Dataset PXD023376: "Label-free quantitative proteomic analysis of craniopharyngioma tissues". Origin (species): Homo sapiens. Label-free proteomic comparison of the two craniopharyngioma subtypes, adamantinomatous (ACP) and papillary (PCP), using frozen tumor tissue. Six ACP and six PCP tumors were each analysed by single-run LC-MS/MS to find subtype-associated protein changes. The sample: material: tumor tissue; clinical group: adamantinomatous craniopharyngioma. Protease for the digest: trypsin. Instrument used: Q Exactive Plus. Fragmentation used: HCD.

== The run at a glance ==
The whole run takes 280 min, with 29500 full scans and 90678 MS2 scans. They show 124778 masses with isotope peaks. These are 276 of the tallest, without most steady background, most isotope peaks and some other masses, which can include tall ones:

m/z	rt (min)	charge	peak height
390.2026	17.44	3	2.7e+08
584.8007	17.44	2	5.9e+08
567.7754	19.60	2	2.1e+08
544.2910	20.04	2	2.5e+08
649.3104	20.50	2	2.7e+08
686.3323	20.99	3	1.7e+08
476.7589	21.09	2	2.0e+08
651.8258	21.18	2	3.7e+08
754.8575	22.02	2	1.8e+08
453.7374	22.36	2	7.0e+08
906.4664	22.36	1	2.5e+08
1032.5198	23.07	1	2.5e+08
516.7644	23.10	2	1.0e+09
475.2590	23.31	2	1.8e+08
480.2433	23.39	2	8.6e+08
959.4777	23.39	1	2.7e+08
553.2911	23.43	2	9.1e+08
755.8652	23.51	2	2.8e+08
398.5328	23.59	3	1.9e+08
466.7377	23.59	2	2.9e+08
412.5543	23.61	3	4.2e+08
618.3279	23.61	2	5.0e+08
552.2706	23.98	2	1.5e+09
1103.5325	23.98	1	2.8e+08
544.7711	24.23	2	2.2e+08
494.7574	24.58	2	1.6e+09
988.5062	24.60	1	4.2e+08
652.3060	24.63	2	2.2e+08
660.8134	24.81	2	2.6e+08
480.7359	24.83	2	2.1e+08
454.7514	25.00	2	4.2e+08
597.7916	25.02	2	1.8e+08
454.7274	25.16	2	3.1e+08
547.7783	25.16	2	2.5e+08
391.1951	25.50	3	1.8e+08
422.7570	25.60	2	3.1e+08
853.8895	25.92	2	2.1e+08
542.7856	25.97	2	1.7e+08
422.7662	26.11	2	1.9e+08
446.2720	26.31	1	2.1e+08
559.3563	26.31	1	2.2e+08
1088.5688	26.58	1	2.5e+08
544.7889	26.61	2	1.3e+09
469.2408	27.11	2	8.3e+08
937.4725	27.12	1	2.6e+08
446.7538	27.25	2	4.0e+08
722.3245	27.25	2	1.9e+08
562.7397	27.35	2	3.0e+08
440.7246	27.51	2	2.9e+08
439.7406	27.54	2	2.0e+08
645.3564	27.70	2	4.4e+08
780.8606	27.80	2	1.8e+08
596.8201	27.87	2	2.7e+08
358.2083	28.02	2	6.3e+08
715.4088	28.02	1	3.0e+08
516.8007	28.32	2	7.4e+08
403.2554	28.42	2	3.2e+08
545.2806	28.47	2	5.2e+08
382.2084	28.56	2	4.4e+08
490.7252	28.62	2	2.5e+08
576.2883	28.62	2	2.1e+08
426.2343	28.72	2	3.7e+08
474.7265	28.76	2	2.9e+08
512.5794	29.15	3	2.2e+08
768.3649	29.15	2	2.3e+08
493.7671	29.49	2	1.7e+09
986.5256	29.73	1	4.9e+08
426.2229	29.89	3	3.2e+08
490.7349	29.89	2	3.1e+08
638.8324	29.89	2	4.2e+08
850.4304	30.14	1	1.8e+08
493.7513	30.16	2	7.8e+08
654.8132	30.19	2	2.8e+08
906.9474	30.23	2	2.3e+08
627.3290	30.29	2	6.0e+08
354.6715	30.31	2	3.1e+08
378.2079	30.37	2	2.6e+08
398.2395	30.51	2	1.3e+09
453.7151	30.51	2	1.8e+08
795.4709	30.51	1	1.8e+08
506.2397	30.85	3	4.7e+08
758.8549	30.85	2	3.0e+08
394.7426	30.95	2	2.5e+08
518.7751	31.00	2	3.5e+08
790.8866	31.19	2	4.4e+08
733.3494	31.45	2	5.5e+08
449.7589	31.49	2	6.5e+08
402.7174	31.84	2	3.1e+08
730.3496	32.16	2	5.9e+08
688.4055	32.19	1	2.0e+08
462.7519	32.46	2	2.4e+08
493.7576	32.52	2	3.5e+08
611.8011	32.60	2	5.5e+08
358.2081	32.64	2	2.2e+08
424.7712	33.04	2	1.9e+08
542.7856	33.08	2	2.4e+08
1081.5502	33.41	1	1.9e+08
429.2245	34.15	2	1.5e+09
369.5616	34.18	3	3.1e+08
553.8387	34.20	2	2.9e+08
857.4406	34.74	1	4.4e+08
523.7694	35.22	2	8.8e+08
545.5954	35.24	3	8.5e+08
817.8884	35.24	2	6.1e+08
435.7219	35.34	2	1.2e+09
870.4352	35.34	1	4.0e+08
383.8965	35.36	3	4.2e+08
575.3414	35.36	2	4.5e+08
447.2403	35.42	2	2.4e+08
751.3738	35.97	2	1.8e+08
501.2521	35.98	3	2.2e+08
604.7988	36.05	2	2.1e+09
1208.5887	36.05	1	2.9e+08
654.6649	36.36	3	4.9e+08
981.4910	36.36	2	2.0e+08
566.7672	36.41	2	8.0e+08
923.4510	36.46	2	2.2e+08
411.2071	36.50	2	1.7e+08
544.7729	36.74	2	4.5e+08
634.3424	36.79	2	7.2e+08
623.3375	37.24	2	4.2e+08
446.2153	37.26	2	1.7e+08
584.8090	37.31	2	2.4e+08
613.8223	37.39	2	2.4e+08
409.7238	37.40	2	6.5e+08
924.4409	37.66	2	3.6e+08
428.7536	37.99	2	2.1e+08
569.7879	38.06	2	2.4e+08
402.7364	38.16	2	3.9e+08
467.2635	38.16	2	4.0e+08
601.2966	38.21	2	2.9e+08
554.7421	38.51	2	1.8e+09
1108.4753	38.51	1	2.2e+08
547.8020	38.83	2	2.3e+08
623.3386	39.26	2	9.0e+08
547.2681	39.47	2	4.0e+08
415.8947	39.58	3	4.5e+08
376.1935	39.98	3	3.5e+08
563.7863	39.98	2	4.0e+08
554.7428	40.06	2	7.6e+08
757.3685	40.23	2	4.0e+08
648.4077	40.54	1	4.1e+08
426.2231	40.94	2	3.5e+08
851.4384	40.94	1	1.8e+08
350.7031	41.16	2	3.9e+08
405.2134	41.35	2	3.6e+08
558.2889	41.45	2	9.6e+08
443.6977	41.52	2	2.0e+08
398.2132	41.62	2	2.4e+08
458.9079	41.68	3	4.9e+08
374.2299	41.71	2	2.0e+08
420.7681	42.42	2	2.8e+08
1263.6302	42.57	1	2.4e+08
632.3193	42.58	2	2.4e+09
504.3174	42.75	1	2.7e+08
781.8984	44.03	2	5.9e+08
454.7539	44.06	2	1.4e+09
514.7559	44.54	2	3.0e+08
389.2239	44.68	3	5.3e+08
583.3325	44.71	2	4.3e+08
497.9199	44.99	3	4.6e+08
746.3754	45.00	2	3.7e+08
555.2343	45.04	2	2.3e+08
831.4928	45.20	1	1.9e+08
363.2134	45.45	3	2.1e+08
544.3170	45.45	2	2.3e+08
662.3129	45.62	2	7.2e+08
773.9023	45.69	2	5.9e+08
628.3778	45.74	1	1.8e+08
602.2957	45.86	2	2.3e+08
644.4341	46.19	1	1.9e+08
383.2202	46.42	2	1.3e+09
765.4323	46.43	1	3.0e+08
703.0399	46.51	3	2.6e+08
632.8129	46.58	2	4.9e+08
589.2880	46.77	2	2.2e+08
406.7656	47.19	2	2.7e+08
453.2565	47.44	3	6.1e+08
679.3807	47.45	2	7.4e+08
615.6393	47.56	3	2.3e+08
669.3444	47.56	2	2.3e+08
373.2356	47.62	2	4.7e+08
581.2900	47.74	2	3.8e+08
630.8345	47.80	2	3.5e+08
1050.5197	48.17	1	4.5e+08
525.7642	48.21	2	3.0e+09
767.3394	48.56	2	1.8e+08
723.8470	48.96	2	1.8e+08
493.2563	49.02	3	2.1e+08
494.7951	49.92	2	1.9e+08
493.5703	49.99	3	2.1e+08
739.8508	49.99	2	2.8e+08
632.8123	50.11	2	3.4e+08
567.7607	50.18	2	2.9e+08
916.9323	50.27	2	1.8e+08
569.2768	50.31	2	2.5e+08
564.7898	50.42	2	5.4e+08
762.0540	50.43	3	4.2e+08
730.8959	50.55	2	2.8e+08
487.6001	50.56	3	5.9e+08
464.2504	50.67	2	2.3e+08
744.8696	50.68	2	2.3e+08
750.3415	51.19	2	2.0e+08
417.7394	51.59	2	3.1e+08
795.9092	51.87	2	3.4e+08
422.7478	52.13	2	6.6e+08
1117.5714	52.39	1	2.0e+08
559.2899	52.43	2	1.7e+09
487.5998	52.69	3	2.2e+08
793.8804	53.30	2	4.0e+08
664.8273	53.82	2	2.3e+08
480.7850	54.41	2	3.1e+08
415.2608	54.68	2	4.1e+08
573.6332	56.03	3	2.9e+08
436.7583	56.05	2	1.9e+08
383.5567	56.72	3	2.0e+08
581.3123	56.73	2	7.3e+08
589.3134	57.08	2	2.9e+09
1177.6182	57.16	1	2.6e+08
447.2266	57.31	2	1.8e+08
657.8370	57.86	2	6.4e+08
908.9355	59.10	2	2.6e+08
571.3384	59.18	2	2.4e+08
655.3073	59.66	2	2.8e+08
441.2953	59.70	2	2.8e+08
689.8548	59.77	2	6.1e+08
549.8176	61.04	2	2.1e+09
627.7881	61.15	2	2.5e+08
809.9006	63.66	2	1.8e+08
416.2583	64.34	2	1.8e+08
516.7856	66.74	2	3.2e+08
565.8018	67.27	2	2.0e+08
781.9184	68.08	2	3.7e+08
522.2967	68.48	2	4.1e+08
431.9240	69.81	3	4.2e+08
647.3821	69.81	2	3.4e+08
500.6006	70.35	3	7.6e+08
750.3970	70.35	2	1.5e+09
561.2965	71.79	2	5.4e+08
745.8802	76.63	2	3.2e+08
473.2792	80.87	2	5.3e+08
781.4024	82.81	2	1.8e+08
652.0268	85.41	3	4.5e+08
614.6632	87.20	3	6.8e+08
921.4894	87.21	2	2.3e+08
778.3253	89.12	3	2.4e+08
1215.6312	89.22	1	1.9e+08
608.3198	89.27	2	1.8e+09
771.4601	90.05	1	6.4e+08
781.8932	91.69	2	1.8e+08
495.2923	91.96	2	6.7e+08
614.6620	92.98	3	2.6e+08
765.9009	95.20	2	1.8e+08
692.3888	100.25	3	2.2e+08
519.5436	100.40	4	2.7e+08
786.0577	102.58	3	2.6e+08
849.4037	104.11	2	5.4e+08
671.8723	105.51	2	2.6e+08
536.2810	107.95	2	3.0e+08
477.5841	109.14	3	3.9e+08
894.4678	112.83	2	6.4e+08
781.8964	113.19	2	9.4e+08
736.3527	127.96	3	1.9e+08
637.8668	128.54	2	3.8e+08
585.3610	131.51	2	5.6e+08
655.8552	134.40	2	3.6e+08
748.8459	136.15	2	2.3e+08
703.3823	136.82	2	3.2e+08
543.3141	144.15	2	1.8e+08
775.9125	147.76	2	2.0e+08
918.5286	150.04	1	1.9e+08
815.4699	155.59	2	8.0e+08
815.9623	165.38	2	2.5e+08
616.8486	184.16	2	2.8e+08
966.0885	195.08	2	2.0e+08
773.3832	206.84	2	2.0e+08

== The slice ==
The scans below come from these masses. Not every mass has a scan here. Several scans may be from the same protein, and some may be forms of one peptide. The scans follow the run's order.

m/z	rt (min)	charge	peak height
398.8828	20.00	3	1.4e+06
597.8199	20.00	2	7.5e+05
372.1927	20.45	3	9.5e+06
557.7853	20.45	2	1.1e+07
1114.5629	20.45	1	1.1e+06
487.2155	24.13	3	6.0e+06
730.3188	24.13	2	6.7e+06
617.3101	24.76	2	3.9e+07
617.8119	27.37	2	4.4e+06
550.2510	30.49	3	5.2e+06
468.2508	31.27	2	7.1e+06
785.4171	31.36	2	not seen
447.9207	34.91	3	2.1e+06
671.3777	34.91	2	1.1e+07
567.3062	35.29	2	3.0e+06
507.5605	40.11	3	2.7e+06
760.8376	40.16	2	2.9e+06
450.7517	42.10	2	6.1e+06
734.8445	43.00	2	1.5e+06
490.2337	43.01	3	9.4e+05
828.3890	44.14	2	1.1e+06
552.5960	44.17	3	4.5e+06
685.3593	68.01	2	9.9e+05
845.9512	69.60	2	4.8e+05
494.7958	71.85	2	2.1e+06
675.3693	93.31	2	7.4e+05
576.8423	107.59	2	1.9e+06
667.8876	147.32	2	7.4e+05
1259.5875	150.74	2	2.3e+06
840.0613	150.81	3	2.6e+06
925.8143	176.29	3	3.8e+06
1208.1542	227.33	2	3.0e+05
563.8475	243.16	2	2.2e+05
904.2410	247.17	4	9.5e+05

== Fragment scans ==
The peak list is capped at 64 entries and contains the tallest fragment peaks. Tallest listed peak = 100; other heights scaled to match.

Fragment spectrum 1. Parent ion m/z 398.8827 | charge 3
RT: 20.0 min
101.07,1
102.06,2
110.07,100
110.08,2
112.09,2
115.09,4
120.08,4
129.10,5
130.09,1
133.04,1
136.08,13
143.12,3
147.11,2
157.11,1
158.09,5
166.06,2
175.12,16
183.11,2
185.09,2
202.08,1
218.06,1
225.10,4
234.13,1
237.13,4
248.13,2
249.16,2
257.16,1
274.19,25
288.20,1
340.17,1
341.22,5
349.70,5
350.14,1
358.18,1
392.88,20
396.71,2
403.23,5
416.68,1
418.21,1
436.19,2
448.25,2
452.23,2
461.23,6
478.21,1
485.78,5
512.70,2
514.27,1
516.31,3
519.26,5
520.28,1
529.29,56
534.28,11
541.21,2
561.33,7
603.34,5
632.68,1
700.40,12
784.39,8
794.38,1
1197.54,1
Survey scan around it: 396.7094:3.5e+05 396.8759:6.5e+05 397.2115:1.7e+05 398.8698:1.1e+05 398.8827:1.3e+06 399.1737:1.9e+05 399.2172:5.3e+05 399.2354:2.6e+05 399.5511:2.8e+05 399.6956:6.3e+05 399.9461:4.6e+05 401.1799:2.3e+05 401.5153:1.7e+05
Peptide call: HSNRPSIEVR
Posterior probability: 99%
Protein: Transcription elongation factor A N-terminal and central domain-containing protein 2 (TCEANC2, Q96MN5)
Peaks accounted for: 175.12 is y1 +R, 274.19 is y2 +V, 403.23 is y3 +E, 516.31 is y4 +I, 603.34 is y5 +S, 700.40 is y6 +P, 485.78 is y8++ +NR, 529.29 is y9++ +S, 225.10 is b2 +HS, 248.13 is b4++ +NR, 340.17 is b6++ +PS, 396.71 is b7++ +I, 461.23 is b8++ +E, 157.11 is y1-H2O, 158.09 is y1-NH3, 257.16 is y2-NH3, 520.28 is y9-H2O++, 478.21 is b4-NH3, 452.23 is b8-H2O++, 392.88 is p-H2O+++, 185.09 is PS internal, 202.08 is SN internal, 358.18 is SNR internal, 102.06 is immonium E, 110.07 is immonium H, 112.09 is immonium R-NH3

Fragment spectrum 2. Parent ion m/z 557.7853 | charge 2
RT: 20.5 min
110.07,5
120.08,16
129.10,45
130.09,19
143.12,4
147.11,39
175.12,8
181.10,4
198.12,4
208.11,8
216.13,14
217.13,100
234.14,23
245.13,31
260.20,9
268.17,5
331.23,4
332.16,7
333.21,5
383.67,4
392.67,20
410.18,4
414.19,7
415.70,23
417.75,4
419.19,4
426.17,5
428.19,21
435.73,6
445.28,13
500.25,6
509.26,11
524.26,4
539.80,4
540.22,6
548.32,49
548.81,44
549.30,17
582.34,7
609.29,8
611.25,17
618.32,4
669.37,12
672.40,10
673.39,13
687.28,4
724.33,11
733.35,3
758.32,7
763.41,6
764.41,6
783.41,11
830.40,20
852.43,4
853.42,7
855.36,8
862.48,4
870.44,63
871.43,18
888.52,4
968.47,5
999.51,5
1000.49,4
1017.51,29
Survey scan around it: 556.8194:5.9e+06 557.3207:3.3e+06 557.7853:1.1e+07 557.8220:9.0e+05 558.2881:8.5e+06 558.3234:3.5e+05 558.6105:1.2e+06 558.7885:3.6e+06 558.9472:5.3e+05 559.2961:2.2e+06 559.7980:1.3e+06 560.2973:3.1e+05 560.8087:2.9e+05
Peptide call: PFSNSHNALK
Posterior probability: 99%
Protein: Creatine kinase B-type (CKB, P12277)
Peaks accounted for: 147.11 is y1 +K, 260.20 is y2 +L, 331.23 is y3 +A, 445.28 is y4 +N, 582.34 is y5 +H, 669.37 is y6 +S, 783.41 is y7 +N, 870.44 is y8 +S, 435.73 is y8++, 1017.51 is y9 +F, 509.26 is y9++, 245.13 is b2 +PF, 332.16 is b3 +S, 392.67 is b7++, 428.19 is b8++ +A, 129.10 is y1-H2O, 130.09 is y1-NH3, 852.43 is y8-H2O, 853.42 is y8-NH3, 999.51 is y9-H2O, 1000.49 is y9-NH3, 500.25 is y9-H2O++, 383.67 is b7-H2O++, 419.19 is b8-H2O++, 217.13 is a2, 410.18 is SHNA internal, 426.17 is SNSH internal, 110.07 is immonium H, 120.08 is immonium F

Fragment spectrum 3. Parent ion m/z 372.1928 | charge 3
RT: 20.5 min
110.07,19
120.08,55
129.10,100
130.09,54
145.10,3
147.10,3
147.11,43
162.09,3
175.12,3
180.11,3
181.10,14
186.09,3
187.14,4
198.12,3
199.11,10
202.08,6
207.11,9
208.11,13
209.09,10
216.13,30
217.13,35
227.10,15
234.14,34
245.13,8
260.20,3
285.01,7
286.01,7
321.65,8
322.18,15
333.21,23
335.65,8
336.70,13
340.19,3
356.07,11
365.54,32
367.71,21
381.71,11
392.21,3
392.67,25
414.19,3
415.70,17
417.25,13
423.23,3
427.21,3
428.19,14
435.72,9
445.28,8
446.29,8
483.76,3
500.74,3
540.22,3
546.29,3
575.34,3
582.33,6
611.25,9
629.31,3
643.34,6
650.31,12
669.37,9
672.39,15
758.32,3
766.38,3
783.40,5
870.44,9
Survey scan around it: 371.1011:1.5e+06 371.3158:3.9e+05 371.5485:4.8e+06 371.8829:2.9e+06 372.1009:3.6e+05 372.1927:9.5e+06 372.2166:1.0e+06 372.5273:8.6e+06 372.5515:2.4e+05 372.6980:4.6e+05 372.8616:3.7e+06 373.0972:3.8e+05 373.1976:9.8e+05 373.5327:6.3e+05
Same neutral mass as scan 2, at another charge and at about the same time. The peaks in common include that scan's y1, y2, y4, y5, y6, y7, y8 and y8++.
Peptide call: PFSNSHNALK
Posterior probability: 99%
Protein: Creatine kinase B-type (CKB, P12277)
Peaks accounted for: 147.11 is y1 +K, 260.20 is y2 +L, 445.28 is y4 +NA, 582.33 is y5 +H, 669.37 is y6 +S, 783.40 is y7 +N, 392.21 is y7++, 870.44 is y8 +S, 435.72 is y8++, 245.13 is b2 +PF, 335.65 is b6++, 392.67 is b7++ +N, 428.19 is b8++ +A, 129.10 is y1-H2O, 130.09 is y1-NH3, 766.38 is y7-NH3, 427.21 is y8-NH3++, 500.74 is y9-NH3++, 217.13 is a2, 110.07 is immonium H, 120.08 is immonium F

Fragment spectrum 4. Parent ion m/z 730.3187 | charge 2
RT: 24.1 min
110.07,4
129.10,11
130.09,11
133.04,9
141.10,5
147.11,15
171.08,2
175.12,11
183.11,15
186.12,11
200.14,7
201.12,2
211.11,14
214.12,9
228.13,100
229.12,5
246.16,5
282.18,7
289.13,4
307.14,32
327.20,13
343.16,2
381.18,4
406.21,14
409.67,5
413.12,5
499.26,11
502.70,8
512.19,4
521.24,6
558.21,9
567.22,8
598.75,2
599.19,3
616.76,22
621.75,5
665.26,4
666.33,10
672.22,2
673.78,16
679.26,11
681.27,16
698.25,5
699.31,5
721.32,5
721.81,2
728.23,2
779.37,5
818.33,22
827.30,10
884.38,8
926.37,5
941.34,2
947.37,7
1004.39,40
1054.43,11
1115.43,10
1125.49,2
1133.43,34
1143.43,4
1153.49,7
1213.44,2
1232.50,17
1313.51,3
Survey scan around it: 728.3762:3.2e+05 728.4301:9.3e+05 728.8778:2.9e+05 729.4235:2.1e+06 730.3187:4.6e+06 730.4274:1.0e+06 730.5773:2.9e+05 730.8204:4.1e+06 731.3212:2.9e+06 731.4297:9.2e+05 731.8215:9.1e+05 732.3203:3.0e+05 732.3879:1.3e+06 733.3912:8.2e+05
Peptide call: LNVEGEHC[Carbamidomethyl]DVC[Carbamidomethyl]K
Posterior probability: 99%
Protein: Laminin subunit beta-1 (LAMB1, P07942)
Peaks accounted for: 147.11 is y1 +K, 307.14 is y2 +C[Carbamidomethyl], 406.21 is y3 +V, 521.24 is y4 +D, 681.27 is y5 +C[Carbamidomethyl], 818.33 is y6 +H, 409.67 is y6++, 947.37 is y7 +E, 1004.39 is y8 +G, 502.70 is y8++, 1133.43 is y9 +E, 567.22 is y9++, 1232.50 is y10 +V, 616.76 is y10++, 673.78 is y11++ +N, 228.13 is b2 +LN, 327.20 is b3 +V, 779.37 is b7, 1054.43 is b9 +C[Carbamidomethyl]D, 1153.49 is b10 +V, 1313.51 is b11 +C[Carbamidomethyl], 129.10 is y1-H2O, 130.09 is y1-NH3, 289.13 is y2-H2O, 1115.43 is y9-H2O, 558.21 is y9-H2O++, 665.26 is y11-NH3++, 211.11 is b2-NH3, 381.18 is b7-H2O++, 200.14 is a2, 1125.49 is a10, 721.32 is p-H2O++, 721.81 is p-NH3++, 186.12 is NV-CO internal, 201.12 is VE-CO internal, 214.12 is NV internal, 229.12 is VE internal, 343.16 is NVE internal, 413.12 is HC[Carbamidomethyl]D internal, 512.19 is HC[Carbamidomethyl]DV internal, 110.07 is immonium H, 133.04 is immonium C(cam)

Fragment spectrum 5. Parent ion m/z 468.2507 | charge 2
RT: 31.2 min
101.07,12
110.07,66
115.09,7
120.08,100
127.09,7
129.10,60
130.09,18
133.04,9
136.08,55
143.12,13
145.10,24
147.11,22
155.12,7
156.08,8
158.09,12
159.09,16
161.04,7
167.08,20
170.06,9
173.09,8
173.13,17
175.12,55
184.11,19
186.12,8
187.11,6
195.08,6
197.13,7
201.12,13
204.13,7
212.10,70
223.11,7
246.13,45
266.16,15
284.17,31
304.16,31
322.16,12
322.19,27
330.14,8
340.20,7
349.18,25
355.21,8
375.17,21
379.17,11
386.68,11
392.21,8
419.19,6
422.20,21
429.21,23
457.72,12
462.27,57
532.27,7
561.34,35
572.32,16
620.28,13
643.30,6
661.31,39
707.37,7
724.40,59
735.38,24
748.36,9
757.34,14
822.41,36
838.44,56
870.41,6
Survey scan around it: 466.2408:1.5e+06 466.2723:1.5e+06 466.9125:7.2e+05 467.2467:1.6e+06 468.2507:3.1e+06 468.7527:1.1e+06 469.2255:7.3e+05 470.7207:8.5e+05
Peptide call: PNYVLSSR
Posterior probability: 99%
Protein: Creatine kinase B-type (CKB, P12277) (or a close relative)
Peaks accounted for: 175.12 is y1 +R, 349.18 is y3 +SS, 462.27 is y4 +L, 561.34 is y5 +V, 724.40 is y6 +Y, 838.44 is y7 +N, 212.10 is b2 +PN, 375.17 is b3 +Y, 158.09 is y1-NH3, 707.37 is y6-NH3, 195.08 is b2-NH3, 184.11 is a2, 136.08 is immonium Y

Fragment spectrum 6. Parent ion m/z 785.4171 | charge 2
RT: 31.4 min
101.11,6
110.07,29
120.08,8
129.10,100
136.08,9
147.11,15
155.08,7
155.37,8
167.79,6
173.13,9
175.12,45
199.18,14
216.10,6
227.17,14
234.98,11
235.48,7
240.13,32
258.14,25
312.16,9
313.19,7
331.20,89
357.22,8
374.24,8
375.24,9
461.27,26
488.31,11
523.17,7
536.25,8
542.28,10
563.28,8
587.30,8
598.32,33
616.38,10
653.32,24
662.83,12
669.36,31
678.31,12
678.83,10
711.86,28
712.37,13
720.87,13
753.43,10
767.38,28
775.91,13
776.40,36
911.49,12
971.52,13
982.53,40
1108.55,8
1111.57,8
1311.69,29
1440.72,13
Peptide call: KESLEAEIAHSQVK selected as M+1
Posterior probability: 99%
Protein: Intraflagellar transport protein 74 homolog (IFT74, Q96LB3)
Peaks accounted for: 147.11 is y1 +K, 374.24 is y3 +QV, 461.27 is y4 +S, 598.32 is y5 +H, 669.36 is y6 +A, 911.49 is y8 +EI, 982.53 is y9 +A, 1111.57 is y10 +E, 1311.69 is y12 +SL, 1440.72 is y13 +E, 720.87 is y13++, 258.14 is b2 +KE, 587.30 is b5 +SLE, 971.52 is b9, 1108.55 is b10 +H, 711.86 is b13++ +SQV, 129.10 is y1-H2O, 357.22 is y3-NH3, 240.13 is b2-H2O, 653.32 is b12-H2O++, 101.11 is a1, 775.91 is p-H2O++, 776.40 is p-NH3++, 216.10 is SQ internal, 110.07 is immonium H

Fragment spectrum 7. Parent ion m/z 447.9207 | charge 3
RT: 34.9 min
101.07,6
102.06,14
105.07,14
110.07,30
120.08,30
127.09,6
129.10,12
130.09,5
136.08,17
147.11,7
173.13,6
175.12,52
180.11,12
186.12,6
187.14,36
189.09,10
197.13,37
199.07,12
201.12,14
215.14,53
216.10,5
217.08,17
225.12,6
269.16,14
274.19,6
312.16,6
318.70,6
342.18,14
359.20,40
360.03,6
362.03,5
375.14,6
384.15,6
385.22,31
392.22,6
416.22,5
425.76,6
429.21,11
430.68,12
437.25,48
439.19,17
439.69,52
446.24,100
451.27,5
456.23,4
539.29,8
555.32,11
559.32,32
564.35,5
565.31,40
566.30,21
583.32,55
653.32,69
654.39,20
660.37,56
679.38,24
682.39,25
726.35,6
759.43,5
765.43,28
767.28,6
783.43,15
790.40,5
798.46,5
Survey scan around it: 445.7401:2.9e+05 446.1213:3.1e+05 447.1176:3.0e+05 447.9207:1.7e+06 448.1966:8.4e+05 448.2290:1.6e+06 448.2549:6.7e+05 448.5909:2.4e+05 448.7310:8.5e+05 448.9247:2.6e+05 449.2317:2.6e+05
Peptide call: RVEPTVTISPSR
Posterior probability: 99%
Protein: HLA class II histocompatibility antigen, DQ beta 1 chain (HLA-DQB1, P01920)
Peaks accounted for: 175.12 is y1 +R, 359.20 is y3 +PS, 180.11 is y3++, 446.24 is y4 +S, 559.32 is y5 +I, 660.37 is y6 +T, 759.43 is y7 +V, 385.22 is b3 +RVE, 583.32 is b5 +PT, 682.39 is b6 +V, 783.43 is b7 +T, 392.22 is b7++, 342.18 is y3-NH3, 429.21 is y4-NH3, 120.08 is b2-NH3++, 565.31 is b5-H2O, 765.43 is b7-H2O, 555.32 is a5, 654.39 is a6, 173.13 is TV-CO internal, 187.14 is TI-CO internal, 197.13 is TI-H2O internal, 201.12 is TV internal, 215.14 is TI internal, 102.06 is immonium E

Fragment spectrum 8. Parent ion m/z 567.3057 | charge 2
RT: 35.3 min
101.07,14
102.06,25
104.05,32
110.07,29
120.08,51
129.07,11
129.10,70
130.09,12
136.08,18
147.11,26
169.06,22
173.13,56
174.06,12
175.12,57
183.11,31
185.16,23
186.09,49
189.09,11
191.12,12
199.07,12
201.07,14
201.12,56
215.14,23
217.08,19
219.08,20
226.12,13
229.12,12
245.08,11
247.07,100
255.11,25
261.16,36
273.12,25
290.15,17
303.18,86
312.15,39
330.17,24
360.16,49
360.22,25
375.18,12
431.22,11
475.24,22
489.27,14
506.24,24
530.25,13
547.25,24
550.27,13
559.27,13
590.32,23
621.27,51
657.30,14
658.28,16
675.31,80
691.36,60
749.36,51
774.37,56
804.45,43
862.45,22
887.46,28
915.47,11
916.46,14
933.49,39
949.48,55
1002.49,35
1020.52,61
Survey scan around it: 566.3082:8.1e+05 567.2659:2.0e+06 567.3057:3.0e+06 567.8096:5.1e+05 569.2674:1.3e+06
Peptide call: ISELTTEVNK
Posterior probability: 99%
Protein: Intraflagellar transport protein 74 homolog (IFT74, Q96LB3)
Peaks accounted for: 147.11 is y1 +K, 261.16 is y2 +N, 360.22 is y3 +V, 489.27 is y4 +E, 590.32 is y5 +T, 691.36 is y6 +T, 804.45 is y7 +L, 933.49 is y8 +E, 1020.52 is y9 +S, 201.12 is b2 +IS, 330.17 is b3 +E, 129.10 is y1-H2O, 130.09 is y1-NH3, 916.46 is y8-NH3, 183.11 is b2-H2O, 312.15 is b3-H2O, 173.13 is a2, 431.22 is SELT internal, 102.06 is immonium E
Probably mixed in: MDLVQEDQR [z=2] - 175.12 is y1, 247.07 is b2, 303.18 is y2, 360.16 is b3, 547.25 is y4, 675.31 is y5, 774.37 is y6, 887.46 is y7, 1002.49 is y8

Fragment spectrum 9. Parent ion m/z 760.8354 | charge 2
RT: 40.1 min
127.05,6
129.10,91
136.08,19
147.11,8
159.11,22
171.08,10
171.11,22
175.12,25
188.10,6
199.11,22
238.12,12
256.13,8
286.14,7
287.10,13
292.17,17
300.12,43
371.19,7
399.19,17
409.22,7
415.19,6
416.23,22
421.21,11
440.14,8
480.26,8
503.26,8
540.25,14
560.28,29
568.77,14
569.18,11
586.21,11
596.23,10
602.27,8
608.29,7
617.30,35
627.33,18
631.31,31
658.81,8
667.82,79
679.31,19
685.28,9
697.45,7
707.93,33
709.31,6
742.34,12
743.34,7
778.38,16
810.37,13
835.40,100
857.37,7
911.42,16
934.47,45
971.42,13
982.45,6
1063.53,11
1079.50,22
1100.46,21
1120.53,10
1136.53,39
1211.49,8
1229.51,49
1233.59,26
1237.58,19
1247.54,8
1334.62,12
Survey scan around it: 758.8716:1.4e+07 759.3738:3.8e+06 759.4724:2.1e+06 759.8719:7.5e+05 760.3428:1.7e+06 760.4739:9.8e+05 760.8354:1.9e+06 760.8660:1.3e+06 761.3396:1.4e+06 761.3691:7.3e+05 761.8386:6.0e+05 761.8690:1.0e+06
Peptide call: YKEENDDFASFR
Posterior probability: 99%
Protein: Histidine-rich glycoprotein (HRG, P04196)
Peaks accounted for: 175.12 is y1 +R, 409.22 is y3 +SF, 480.26 is y4 +A, 627.33 is y5 +F, 742.34 is y6 +D, 857.37 is y7 +D, 971.42 is y8 +N, 1100.46 is y9 +E, 1229.51 is y10 +E, 679.31 is y11++ +K, 292.17 is b2 +YK, 421.21 is b3 +E, 1211.49 is y10-H2O, 136.08 is immonium Y

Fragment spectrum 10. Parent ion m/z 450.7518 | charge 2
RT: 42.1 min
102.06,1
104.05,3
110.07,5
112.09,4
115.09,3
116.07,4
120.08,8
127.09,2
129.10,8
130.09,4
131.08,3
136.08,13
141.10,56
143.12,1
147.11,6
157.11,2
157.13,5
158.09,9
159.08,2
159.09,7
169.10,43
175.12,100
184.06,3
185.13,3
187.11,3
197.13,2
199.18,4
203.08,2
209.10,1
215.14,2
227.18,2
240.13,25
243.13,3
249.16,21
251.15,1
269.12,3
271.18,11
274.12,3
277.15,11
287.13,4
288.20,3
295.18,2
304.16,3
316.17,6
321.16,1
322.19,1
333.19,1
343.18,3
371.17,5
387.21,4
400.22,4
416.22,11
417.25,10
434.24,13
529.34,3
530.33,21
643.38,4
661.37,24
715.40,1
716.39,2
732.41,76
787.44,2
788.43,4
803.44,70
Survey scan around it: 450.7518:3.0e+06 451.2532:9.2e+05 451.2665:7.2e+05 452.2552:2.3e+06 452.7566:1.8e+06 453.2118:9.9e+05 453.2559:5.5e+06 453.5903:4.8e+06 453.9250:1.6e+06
Peptide call: PAAMLIER
Posterior probability: 99%
Protein: Laminin subunit beta-1 (LAMB1, P07942)
Peaks accounted for: 175.12 is y1 +R, 304.16 is y2 +E, 417.25 is y3 +I, 530.33 is y4 +L, 661.37 is y5 +M, 732.41 is y6 +A, 803.44 is y7 +A, 169.10 is b2 +PA, 240.13 is b3 +A, 371.17 is b4 +M, 157.11 is y1-H2O, 158.09 is y1-NH3, 287.13 is y2-NH3, 400.22 is y3-NH3, 141.10 is a2, 343.18 is a4, 199.18 is LI-CO internal, 203.08 is AM internal, 215.14 is IE-CO internal, 227.18 is LI internal, 243.13 is IE internal, 274.12 is AAM internal, 316.17 is AML internal, 387.21 is AAML internal, 102.06 is immonium E, 104.05 is immonium M, 112.09 is immonium R-NH3

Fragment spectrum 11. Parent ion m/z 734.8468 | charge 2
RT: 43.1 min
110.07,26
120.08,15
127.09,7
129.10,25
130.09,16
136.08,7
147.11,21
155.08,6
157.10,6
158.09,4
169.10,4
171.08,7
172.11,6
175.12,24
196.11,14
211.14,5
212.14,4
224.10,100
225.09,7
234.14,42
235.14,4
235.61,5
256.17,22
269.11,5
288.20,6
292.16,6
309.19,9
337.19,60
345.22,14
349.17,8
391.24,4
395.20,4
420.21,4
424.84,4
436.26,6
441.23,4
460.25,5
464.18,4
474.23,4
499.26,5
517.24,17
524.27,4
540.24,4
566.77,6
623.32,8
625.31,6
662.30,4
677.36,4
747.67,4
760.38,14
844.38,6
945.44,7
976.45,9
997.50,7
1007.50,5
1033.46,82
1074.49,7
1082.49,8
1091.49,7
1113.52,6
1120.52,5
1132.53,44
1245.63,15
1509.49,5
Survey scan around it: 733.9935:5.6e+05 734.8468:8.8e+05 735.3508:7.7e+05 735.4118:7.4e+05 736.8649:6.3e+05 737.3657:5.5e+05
Peptide call: GVVMHTFGGYAN[Deamidated]SK
Posterior probability: 99%
Protein: WD repeat-containing protein 82 (WDR82, Q6UXN9)
Peaks accounted for: 147.11 is y1 +K, 234.14 is y2 +S, 349.17 is y3 +N[Deamidated], 420.21 is y4 +A, 844.38 is y8, 945.44 is y9 +T, 1082.49 is y10 +H, 157.10 is b2 +GV, 256.17 is b3 +V, 524.27 is b5 +MH, 625.31 is b6 +T, 1120.52 is b11, 130.09 is y1-NH3, 129.10 is a2, 110.07 is immonium H, 120.08 is immonium F, 136.08 is immonium Y

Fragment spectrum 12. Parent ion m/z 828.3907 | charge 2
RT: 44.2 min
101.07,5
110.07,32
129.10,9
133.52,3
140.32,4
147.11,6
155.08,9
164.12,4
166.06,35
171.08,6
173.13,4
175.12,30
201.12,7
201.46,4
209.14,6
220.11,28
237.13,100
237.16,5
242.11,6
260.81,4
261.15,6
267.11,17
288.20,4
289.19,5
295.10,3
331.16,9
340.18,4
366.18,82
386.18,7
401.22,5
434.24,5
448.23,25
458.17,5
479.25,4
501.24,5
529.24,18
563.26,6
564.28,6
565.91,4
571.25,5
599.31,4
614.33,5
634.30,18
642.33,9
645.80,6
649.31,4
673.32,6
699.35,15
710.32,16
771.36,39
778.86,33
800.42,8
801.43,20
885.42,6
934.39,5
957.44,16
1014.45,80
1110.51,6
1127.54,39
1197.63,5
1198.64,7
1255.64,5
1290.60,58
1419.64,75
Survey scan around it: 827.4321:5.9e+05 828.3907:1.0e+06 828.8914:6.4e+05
Peptide call: VHEYLGWHADC[Carbamidomethyl]IR
Posterior probability: 99%
Protein: Glutathione S-transferase theta-2B (GSTT2B, P0CG30) (or a close relative)
Peaks accounted for: 175.12 is y1 +R, 288.20 is y2 +I, 448.23 is y3 +C[Carbamidomethyl], 563.26 is y4 +D, 634.30 is y5 +A, 771.36 is y6 +H, 386.18 is y6++, 957.44 is y7 +W, 1014.45 is y8 +G, 1127.54 is y9 +L, 564.28 is y9++, 1290.60 is y10 +Y, 645.80 is y10++, 1419.64 is y11 +E, 710.32 is y11++, 778.86 is y12++ +H, 237.13 is b2 +VH, 366.18 is b3 +E, 529.24 is b4 +Y, 642.33 is b5 +L, 699.35 is b6 +G, 885.42 is b7 +W, 1110.51 is y9-NH3, 209.14 is a2, 614.33 is a5, 267.11 is HE internal, 110.07 is immonium H

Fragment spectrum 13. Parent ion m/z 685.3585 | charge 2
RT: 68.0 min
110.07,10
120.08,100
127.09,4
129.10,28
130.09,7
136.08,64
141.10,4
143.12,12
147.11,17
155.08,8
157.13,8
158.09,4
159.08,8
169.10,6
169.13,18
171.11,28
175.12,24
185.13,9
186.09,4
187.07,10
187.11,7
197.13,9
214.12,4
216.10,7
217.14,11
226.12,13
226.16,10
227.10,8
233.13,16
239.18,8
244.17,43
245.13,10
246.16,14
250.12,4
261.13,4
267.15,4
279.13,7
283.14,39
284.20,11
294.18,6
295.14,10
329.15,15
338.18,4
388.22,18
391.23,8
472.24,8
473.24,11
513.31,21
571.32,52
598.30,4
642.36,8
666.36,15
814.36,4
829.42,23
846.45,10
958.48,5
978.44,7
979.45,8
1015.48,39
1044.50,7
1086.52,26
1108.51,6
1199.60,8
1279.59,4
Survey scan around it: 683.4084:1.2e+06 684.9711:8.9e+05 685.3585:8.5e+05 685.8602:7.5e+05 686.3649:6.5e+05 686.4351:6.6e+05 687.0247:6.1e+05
Peptide call: VALAGEYGAVTYR
Posterior probability: 99%
Protein: Serine/threonine-protein kinase PINK1, mitochondrial (PINK1, Q9BXM7)
Peaks accounted for: 175.12 is y1 +R, 338.18 is y2 +Y, 666.36 is y6, 829.42 is y7 +Y, 1015.48 is y9 +GE, 1086.52 is y10 +A, 1199.60 is y11 +L, 171.11 is b2 +VA, 284.20 is b3 +L, 158.09 is y1-NH3, 143.12 is a2, 136.08 is immonium Y

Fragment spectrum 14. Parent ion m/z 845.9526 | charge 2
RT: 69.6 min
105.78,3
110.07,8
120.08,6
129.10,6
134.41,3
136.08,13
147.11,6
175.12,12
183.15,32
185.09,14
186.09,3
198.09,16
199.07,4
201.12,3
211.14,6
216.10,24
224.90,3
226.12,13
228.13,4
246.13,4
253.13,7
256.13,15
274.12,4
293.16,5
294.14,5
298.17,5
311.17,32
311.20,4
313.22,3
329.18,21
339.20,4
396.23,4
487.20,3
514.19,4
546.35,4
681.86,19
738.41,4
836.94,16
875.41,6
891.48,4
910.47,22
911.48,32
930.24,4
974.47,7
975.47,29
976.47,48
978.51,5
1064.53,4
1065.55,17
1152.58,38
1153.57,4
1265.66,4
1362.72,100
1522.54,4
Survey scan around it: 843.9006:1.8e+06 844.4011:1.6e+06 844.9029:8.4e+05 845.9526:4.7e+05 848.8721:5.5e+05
Peptide call: QSIPISSSSSTVLQTR
Posterior probability: 99%
Protein: Ankyrin repeat and fibronectin type-III domain-containing protein 1 (ANKFN1, Q8N957)
Peaks accounted for: 175.12 is y1 +R, 891.48 is y8, 978.51 is y9 +S, 1065.55 is y10 +S, 1152.58 is y11 +S, 1265.66 is y12 +I, 1362.72 is y13 +P, 681.86 is y13++, 738.41 is y14++ +I, 216.10 is b2 +QS, 329.18 is b3 +I, 974.47 is b10, 198.09 is b2-H2O, 199.07 is b2-NH3, 311.17 is b3-H2O, 836.94 is p-H2O++, 183.15 is IP-CO internal, 201.12 is SI internal, 211.14 is IP internal, 298.17 is SIP internal

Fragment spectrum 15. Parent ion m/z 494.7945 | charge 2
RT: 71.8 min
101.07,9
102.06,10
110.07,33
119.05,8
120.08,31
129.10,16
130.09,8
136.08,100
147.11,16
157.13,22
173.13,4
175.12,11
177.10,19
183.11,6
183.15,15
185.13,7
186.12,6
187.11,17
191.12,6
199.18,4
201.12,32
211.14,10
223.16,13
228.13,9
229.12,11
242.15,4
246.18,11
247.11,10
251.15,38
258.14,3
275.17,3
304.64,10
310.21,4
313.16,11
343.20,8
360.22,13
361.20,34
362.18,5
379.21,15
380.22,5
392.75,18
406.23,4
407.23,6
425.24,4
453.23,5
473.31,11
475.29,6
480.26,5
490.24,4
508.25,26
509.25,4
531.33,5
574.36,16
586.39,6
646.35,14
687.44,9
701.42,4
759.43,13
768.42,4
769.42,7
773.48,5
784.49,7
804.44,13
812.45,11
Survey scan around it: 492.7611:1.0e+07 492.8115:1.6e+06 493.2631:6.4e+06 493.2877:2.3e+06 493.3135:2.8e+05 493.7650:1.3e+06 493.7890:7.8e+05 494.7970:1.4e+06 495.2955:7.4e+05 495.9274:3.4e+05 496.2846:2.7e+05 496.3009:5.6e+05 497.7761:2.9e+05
Peptide call: GFPLVTVQK
Posterior probability: 99%
Protein: Leucyl-cystinyl aminopeptidase (LNPEP, Q9UIQ6)
Peaks accounted for: 147.11 is y1 +K, 275.17 is y2 +Q, 475.29 is y4 +TV, 574.36 is y5 +V, 687.44 is y6 +L, 784.49 is y7 +P, 392.75 is y7++, 129.10 is y1-H2O, 130.09 is y1-NH3, 258.14 is y2-NH3, 177.10 is a2, 101.07 is immonium Q, 120.08 is immonium F

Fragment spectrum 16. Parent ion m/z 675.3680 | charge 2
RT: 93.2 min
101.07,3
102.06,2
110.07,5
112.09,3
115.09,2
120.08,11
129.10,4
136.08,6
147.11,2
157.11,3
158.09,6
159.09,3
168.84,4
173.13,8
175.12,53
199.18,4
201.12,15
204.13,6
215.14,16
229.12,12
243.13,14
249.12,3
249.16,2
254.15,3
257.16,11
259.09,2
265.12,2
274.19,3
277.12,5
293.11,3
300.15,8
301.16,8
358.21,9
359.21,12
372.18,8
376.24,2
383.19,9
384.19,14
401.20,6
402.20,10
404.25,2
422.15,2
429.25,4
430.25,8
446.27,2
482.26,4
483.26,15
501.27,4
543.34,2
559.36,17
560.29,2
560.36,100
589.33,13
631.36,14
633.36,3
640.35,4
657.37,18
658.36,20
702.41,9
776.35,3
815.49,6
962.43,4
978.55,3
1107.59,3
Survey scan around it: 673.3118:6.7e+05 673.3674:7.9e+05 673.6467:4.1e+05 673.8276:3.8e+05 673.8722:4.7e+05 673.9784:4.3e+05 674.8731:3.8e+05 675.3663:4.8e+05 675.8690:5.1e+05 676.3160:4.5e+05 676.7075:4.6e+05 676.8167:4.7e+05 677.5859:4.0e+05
Peptide call: LEEYLIGQSIGK
Posterior probability: 99%
Protein: Serine/threonine-protein kinase PINK1, mitochondrial (PINK1, Q9BXM7)
Peaks accounted for: 147.11 is y1 +K, 204.13 is y2 +G, 404.25 is y4 +SI, 589.33 is y6 +GQ, 702.41 is y7 +I, 815.49 is y8 +L, 978.55 is y9 +Y, 1107.59 is y10 +E, 243.13 is b2 +LE, 372.18 is b3 +E, 129.10 is y1-H2O, 215.14 is a2, 101.07 is immonium Q, 102.06 is immonium E, 136.08 is immonium Y

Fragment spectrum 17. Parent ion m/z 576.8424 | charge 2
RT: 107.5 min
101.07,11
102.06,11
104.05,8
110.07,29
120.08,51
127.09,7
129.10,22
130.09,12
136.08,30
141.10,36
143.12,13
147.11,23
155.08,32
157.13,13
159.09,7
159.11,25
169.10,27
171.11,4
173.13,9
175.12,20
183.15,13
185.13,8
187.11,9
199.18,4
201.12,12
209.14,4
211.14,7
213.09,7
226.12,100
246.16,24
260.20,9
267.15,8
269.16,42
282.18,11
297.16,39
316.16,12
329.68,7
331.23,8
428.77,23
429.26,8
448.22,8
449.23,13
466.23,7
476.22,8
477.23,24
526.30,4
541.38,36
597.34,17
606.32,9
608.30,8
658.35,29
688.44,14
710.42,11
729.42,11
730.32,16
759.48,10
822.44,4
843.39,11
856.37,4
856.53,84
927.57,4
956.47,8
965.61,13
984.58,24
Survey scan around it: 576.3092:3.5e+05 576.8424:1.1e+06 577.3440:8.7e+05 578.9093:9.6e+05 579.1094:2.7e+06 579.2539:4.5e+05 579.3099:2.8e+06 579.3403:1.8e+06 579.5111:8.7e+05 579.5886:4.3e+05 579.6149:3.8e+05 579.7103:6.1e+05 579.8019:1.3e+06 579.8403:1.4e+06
Peptide call: APGAPAFPLAIK
Posterior probability: 99%
Protein: Serine/threonine-protein kinase PINK1, mitochondrial (PINK1, Q9BXM7)
Peaks accounted for: 147.11 is y1 +K, 260.20 is y2 +I, 331.23 is y3 +A, 541.38 is y5 +PL, 688.44 is y6 +F, 759.48 is y7 +A, 856.53 is y8 +P, 428.77 is y8++, 927.57 is y9 +A, 984.58 is y10 +G, 169.10 is b2 +AP, 226.12 is b3 +G, 297.16 is b4 +A, 822.44 is b9, 129.10 is y1-H2O, 130.09 is y1-NH3, 141.10 is a2, 269.16 is a4, 127.09 is PG-CO internal, 155.08 is PG internal, 157.13 is LA-CO internal, 183.15 is PL-CO internal, 185.13 is LA internal, 211.14 is PL internal, 282.18 is PLA internal, 316.16 is PAF internal, 597.34 is PAFPLA internal, 120.08 is immonium F

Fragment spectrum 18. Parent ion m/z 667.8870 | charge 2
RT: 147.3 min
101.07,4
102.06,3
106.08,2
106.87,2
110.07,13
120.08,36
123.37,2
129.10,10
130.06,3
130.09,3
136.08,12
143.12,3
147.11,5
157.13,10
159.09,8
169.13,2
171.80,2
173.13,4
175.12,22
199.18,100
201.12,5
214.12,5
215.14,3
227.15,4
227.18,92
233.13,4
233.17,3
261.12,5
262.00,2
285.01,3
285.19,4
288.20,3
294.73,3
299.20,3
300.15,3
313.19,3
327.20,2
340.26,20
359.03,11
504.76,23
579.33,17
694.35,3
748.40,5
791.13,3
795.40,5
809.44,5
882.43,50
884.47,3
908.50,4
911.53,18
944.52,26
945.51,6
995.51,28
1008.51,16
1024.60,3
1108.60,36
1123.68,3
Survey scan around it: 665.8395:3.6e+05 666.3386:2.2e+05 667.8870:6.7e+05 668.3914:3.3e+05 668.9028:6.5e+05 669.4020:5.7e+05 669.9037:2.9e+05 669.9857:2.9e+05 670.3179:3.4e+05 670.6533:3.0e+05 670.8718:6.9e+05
Peptide call: LILISTN[Deamidated]GSFIR
Posterior probability: 99%
Protein: WD repeat-containing protein 82 (WDR82, Q6UXN9)
Peaks accounted for: 175.12 is y1 +R, 288.20 is y2 +I, 579.33 is y5 +GSF, 694.35 is y6 +N[Deamidated], 795.40 is y7 +T, 882.43 is y8 +S, 995.51 is y9 +I, 1108.60 is y10 +L, 227.18 is b2 +LI, 340.26 is b3 +L, 199.18 is a2, 173.13 is IS-CO internal, 201.12 is IS internal, 120.08 is immonium F

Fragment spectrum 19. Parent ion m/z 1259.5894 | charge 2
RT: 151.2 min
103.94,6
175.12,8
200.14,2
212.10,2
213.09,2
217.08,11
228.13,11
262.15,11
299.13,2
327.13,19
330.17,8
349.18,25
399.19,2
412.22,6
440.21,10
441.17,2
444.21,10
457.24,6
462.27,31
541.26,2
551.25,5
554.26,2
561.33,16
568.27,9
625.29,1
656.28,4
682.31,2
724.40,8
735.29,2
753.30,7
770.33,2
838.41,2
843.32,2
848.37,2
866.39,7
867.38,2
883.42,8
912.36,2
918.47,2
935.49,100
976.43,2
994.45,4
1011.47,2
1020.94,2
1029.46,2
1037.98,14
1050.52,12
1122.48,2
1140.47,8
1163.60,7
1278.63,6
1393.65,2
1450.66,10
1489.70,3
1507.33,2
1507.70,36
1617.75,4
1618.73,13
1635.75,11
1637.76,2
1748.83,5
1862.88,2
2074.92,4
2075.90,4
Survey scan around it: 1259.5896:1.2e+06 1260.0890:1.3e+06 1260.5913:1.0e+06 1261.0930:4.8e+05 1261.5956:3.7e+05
Compared with scan 5, the neutral mass is about 1582.68 Da heavier. Recurring here: that scan's y1, y3, y4, y5 and y6.
Peptide call: TDLNPDNLQGGDDLDPNYVLSSR
Posterior probability: 99%
Protein: Creatine kinase B-type (CKB, P12277)
Peaks accounted for: 175.12 is y1 +R, 262.15 is y2 +S, 349.18 is y3 +S, 462.27 is y4 +L, 561.33 is y5 +V, 724.40 is y6 +Y, 935.49 is y8 +PN, 1050.52 is y9 +D, 1163.60 is y10 +L, 1278.63 is y11 +D, 1393.65 is y12 +D, 1450.66 is y13 +G, 1507.70 is y14 +G, 1635.75 is y15 +Q, 1748.83 is y16 +L, 1862.88 is y17 +N, 1037.98 is y19++ +PD, 217.08 is b2 +TD, 330.17 is b3 +L, 444.21 is b4 +N, 541.26 is b5 +P, 656.28 is b6 +D, 770.33 is b7 +N, 883.42 is b8 +L, 1011.47 is b9 +Q, 918.47 is y8-NH3, 1489.70 is y14-H2O, 1617.75 is y15-H2O, 1618.73 is y15-NH3, 1029.46 is y19-NH3++, 753.30 is b7-NH3, 866.39 is b8-NH3, 994.45 is b9-NH3, 200.14 is LN-CO internal, 212.10 is NP internal, 213.09 is PD internal, 228.13 is LN internal, 327.13 is NPD internal, 440.21 is DLNP internal, 568.27 is PDNLQ internal, 625.29 is PDNLQG internal

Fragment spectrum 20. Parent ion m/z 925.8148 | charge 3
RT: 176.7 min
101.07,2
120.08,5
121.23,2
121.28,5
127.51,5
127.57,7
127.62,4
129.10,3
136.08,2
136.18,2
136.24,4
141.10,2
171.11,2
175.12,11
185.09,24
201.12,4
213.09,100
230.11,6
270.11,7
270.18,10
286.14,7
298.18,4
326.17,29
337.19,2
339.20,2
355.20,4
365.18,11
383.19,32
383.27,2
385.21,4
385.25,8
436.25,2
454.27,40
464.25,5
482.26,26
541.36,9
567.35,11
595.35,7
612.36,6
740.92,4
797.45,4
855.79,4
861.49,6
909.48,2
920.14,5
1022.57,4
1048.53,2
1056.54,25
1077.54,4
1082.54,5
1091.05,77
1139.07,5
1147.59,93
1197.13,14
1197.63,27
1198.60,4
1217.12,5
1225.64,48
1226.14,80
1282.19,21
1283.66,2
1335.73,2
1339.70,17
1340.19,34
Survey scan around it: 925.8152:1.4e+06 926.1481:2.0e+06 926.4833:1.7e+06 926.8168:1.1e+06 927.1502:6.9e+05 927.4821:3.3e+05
Peptide call: not identified

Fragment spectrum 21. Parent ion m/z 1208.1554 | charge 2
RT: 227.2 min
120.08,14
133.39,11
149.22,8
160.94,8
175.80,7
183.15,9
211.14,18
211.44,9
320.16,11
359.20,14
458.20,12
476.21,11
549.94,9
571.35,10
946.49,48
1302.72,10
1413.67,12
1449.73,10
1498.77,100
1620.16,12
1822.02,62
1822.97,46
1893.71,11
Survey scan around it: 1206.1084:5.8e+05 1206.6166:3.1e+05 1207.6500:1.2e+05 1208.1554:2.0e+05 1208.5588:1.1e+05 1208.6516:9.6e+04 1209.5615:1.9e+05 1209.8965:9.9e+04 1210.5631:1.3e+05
Peptide call: AFTSSVPLLPGALVDYPDVLPSR selected as M+1
Posterior probability: 90%
Protein: Serine/threonine-protein kinase PINK1, mitochondrial (PINK1, Q9BXM7)
Peaks accounted for: 359.20 is y3 +PSR, 571.35 is y5 +VL, 946.49 is y8 +YPD, 1498.77 is y14, 1822.02 is y17 +PLL, 320.16 is b3 +AFT, 476.21 is b5-H2O, 183.15 is PL-CO internal, 211.14 is PL internal, 120.08 is immonium F

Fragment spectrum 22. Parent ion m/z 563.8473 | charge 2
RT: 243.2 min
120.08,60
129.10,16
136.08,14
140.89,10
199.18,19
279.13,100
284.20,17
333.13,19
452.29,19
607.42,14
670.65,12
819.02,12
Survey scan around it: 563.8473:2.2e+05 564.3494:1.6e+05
Peptide call: LLGIPLLQPY
Posterior probability: 80%
Protein: Tubulin-specific chaperone cofactor E-like protein (TBCEL, Q5QJ74), if the peptide is right
Peaks accounted for: 279.13 is y2 +PY, 284.20 is b3 +LLG, 607.42 is b6 +IPL, 199.18 is a2, 452.29 is PLLQ internal, 136.08 is immonium Y

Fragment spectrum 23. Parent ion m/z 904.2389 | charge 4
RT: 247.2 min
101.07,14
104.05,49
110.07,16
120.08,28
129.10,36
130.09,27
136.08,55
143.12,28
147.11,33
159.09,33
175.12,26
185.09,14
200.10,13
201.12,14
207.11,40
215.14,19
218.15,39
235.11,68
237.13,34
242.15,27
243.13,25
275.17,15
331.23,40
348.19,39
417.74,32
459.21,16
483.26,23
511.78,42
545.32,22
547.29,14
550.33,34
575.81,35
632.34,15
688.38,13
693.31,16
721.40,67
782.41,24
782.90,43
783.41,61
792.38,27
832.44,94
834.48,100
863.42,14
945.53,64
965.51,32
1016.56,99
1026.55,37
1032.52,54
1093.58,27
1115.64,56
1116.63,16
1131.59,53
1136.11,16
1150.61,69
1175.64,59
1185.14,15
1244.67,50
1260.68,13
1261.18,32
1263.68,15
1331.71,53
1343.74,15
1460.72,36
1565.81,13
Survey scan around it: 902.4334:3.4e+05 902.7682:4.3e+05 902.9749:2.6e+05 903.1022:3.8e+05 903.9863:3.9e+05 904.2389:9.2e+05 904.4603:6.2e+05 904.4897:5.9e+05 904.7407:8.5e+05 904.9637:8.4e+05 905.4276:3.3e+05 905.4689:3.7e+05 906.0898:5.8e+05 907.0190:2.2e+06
Peptide call: HVTVIGGGLMGAGIAQVAAATGHTVVLVDQTEDILAK selected as M+1
Posterior probability: 90%
Protein: Hydroxyacyl-coenzyme A dehydrogenase, mitochondrial (HADH, Q16836)
Peaks accounted for: 147.11 is y1 +K, 218.15 is y2 +A, 331.23 is y3 +L, 688.38 is y6 +EDI, 1032.52 is y9 +DQT, 1131.59 is y10 +V, 1244.67 is y11 +L, 1343.74 is y12 +V, 1026.55 is y20++, 1175.64 is y23++ +AQV, 1260.68 is y25++ +GI, 237.13 is b2 +HV, 550.33 is b5 +TVI, 721.40 is b8 +GGG, 834.48 is b9 +L, 417.74 is b9++, 965.51 is b10 +M, 483.26 is b10++, 511.78 is b11++ +G, 1093.58 is b12 +A, 547.29 is b12++, 1150.61 is b13 +G, 575.81 is b13++, 1263.68 is b14 +I, 632.34 is b14++, 1185.14 is b26++, 129.10 is y1-H2O, 130.09 is y1-NH3, 201.12 is y2-NH3, 832.44 is y15-NH3++, 200.10 is AQ internal, 242.15 is AGI internal, 459.21 is TEDI internal, 101.07 is immonium Q, 104.05 is immonium M, 110.07 is immonium H, 1261.18 is y25++ 13C

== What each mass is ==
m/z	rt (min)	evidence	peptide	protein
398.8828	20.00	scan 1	HSNRPSIEVR	TCEANC2
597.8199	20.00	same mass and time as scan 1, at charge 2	HSNRPSIEVR	TCEANC2
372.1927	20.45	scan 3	PFSNSHNALK	CKB
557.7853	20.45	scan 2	PFSNSHNALK	CKB
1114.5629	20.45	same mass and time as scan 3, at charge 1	PFSNSHNALK	CKB
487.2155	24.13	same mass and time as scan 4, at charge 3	LNVEGEHC[Carbamidomethyl]DVC[Carbamidomethyl]K	LAMB1
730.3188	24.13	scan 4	LNVEGEHC[Carbamidomethyl]DVC[Carbamidomethyl]K	LAMB1
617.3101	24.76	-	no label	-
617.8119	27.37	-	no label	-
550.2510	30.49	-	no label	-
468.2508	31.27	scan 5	PNYVLSSR	CKB (or a close relative)
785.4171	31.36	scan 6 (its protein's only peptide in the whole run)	KESLEAEIAHSQVK selected as M+1	IFT74 (rests on one peptide)
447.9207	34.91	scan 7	RVEPTVTISPSR	HLA-DQB1
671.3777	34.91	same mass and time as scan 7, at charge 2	RVEPTVTISPSR	HLA-DQB1
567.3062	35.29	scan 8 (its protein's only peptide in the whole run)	ISELTTEVNK	IFT74 (rests on one peptide)
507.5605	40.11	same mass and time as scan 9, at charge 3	YKEENDDFASFR	HRG
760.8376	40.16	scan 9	YKEENDDFASFR	HRG
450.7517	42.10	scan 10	PAAMLIER	LAMB1
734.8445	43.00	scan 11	GVVMHTFGGYAN[Deamidated]SK	WDR82
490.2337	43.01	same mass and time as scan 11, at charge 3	GVVMHTFGGYAN[Deamidated]SK	WDR82
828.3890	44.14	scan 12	VHEYLGWHADC[Carbamidomethyl]IR	GSTT2B (or a close relative)
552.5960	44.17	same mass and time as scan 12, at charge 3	VHEYLGWHADC[Carbamidomethyl]IR	GSTT2B (or a close relative)
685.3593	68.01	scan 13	VALAGEYGAVTYR	PINK1
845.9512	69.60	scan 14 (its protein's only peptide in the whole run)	QSIPISSSSSTVLQTR	ANKFN1 (rests on one peptide)
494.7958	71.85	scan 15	GFPLVTVQK	LNPEP
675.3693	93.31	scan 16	LEEYLIGQSIGK	PINK1
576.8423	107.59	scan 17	APGAPAFPLAIK	PINK1
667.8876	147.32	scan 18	LILISTN[Deamidated]GSFIR	WDR82
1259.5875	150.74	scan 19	TDLNPDNLQGGDDLDPNYVLSSR	CKB
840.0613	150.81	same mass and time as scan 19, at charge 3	TDLNPDNLQGGDDLDPNYVLSSR	CKB
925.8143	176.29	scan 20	no label	-
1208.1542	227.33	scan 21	AFTSSVPLLPGALVDYPDVLPSR selected as M+1	PINK1
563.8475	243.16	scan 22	LLGIPLLQPY (uncertain)	TBCEL, if the peptide is right
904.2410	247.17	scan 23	HVTVIGGGLMGAGIAQVAAATGHTVVLVDQTEDILAK selected as M+1	HADH

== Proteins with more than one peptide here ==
- Scans 2, 3, 5 and 19: 3 peptides of Creatine kinase B-type (CKB, P12277). These scans cover residues 2-11 and 108-130 of its 381 residues. 1 of the peptides could also come from a close relative.
- Scans 4 and 10: 2 peptides of Laminin subunit beta-1 (LAMB1, P07942). These scans cover residues 145-152 and 430-441 of its 1786 residues.
- Scans 6 and 8: 2 peptides of Intraflagellar transport protein 74 homolog (IFT74, Q96LB3). These scans cover residues 105-114 and 258-271 of its 600 residues.
- Scans 11 and 18: 2 peptides of WD repeat-containing protein 82 (WDR82, Q6UXN9). These scans cover residues 208-219 and 226-239 of its 313 residues.
- Scans 13, 16, 17 and 21: 4 peptides of Serine/threonine-protein kinase PINK1, mitochondrial (PINK1, Q9BXM7). These scans cover residues 153-164, 208-219, 247-259 and 280-302 of its 581 residues.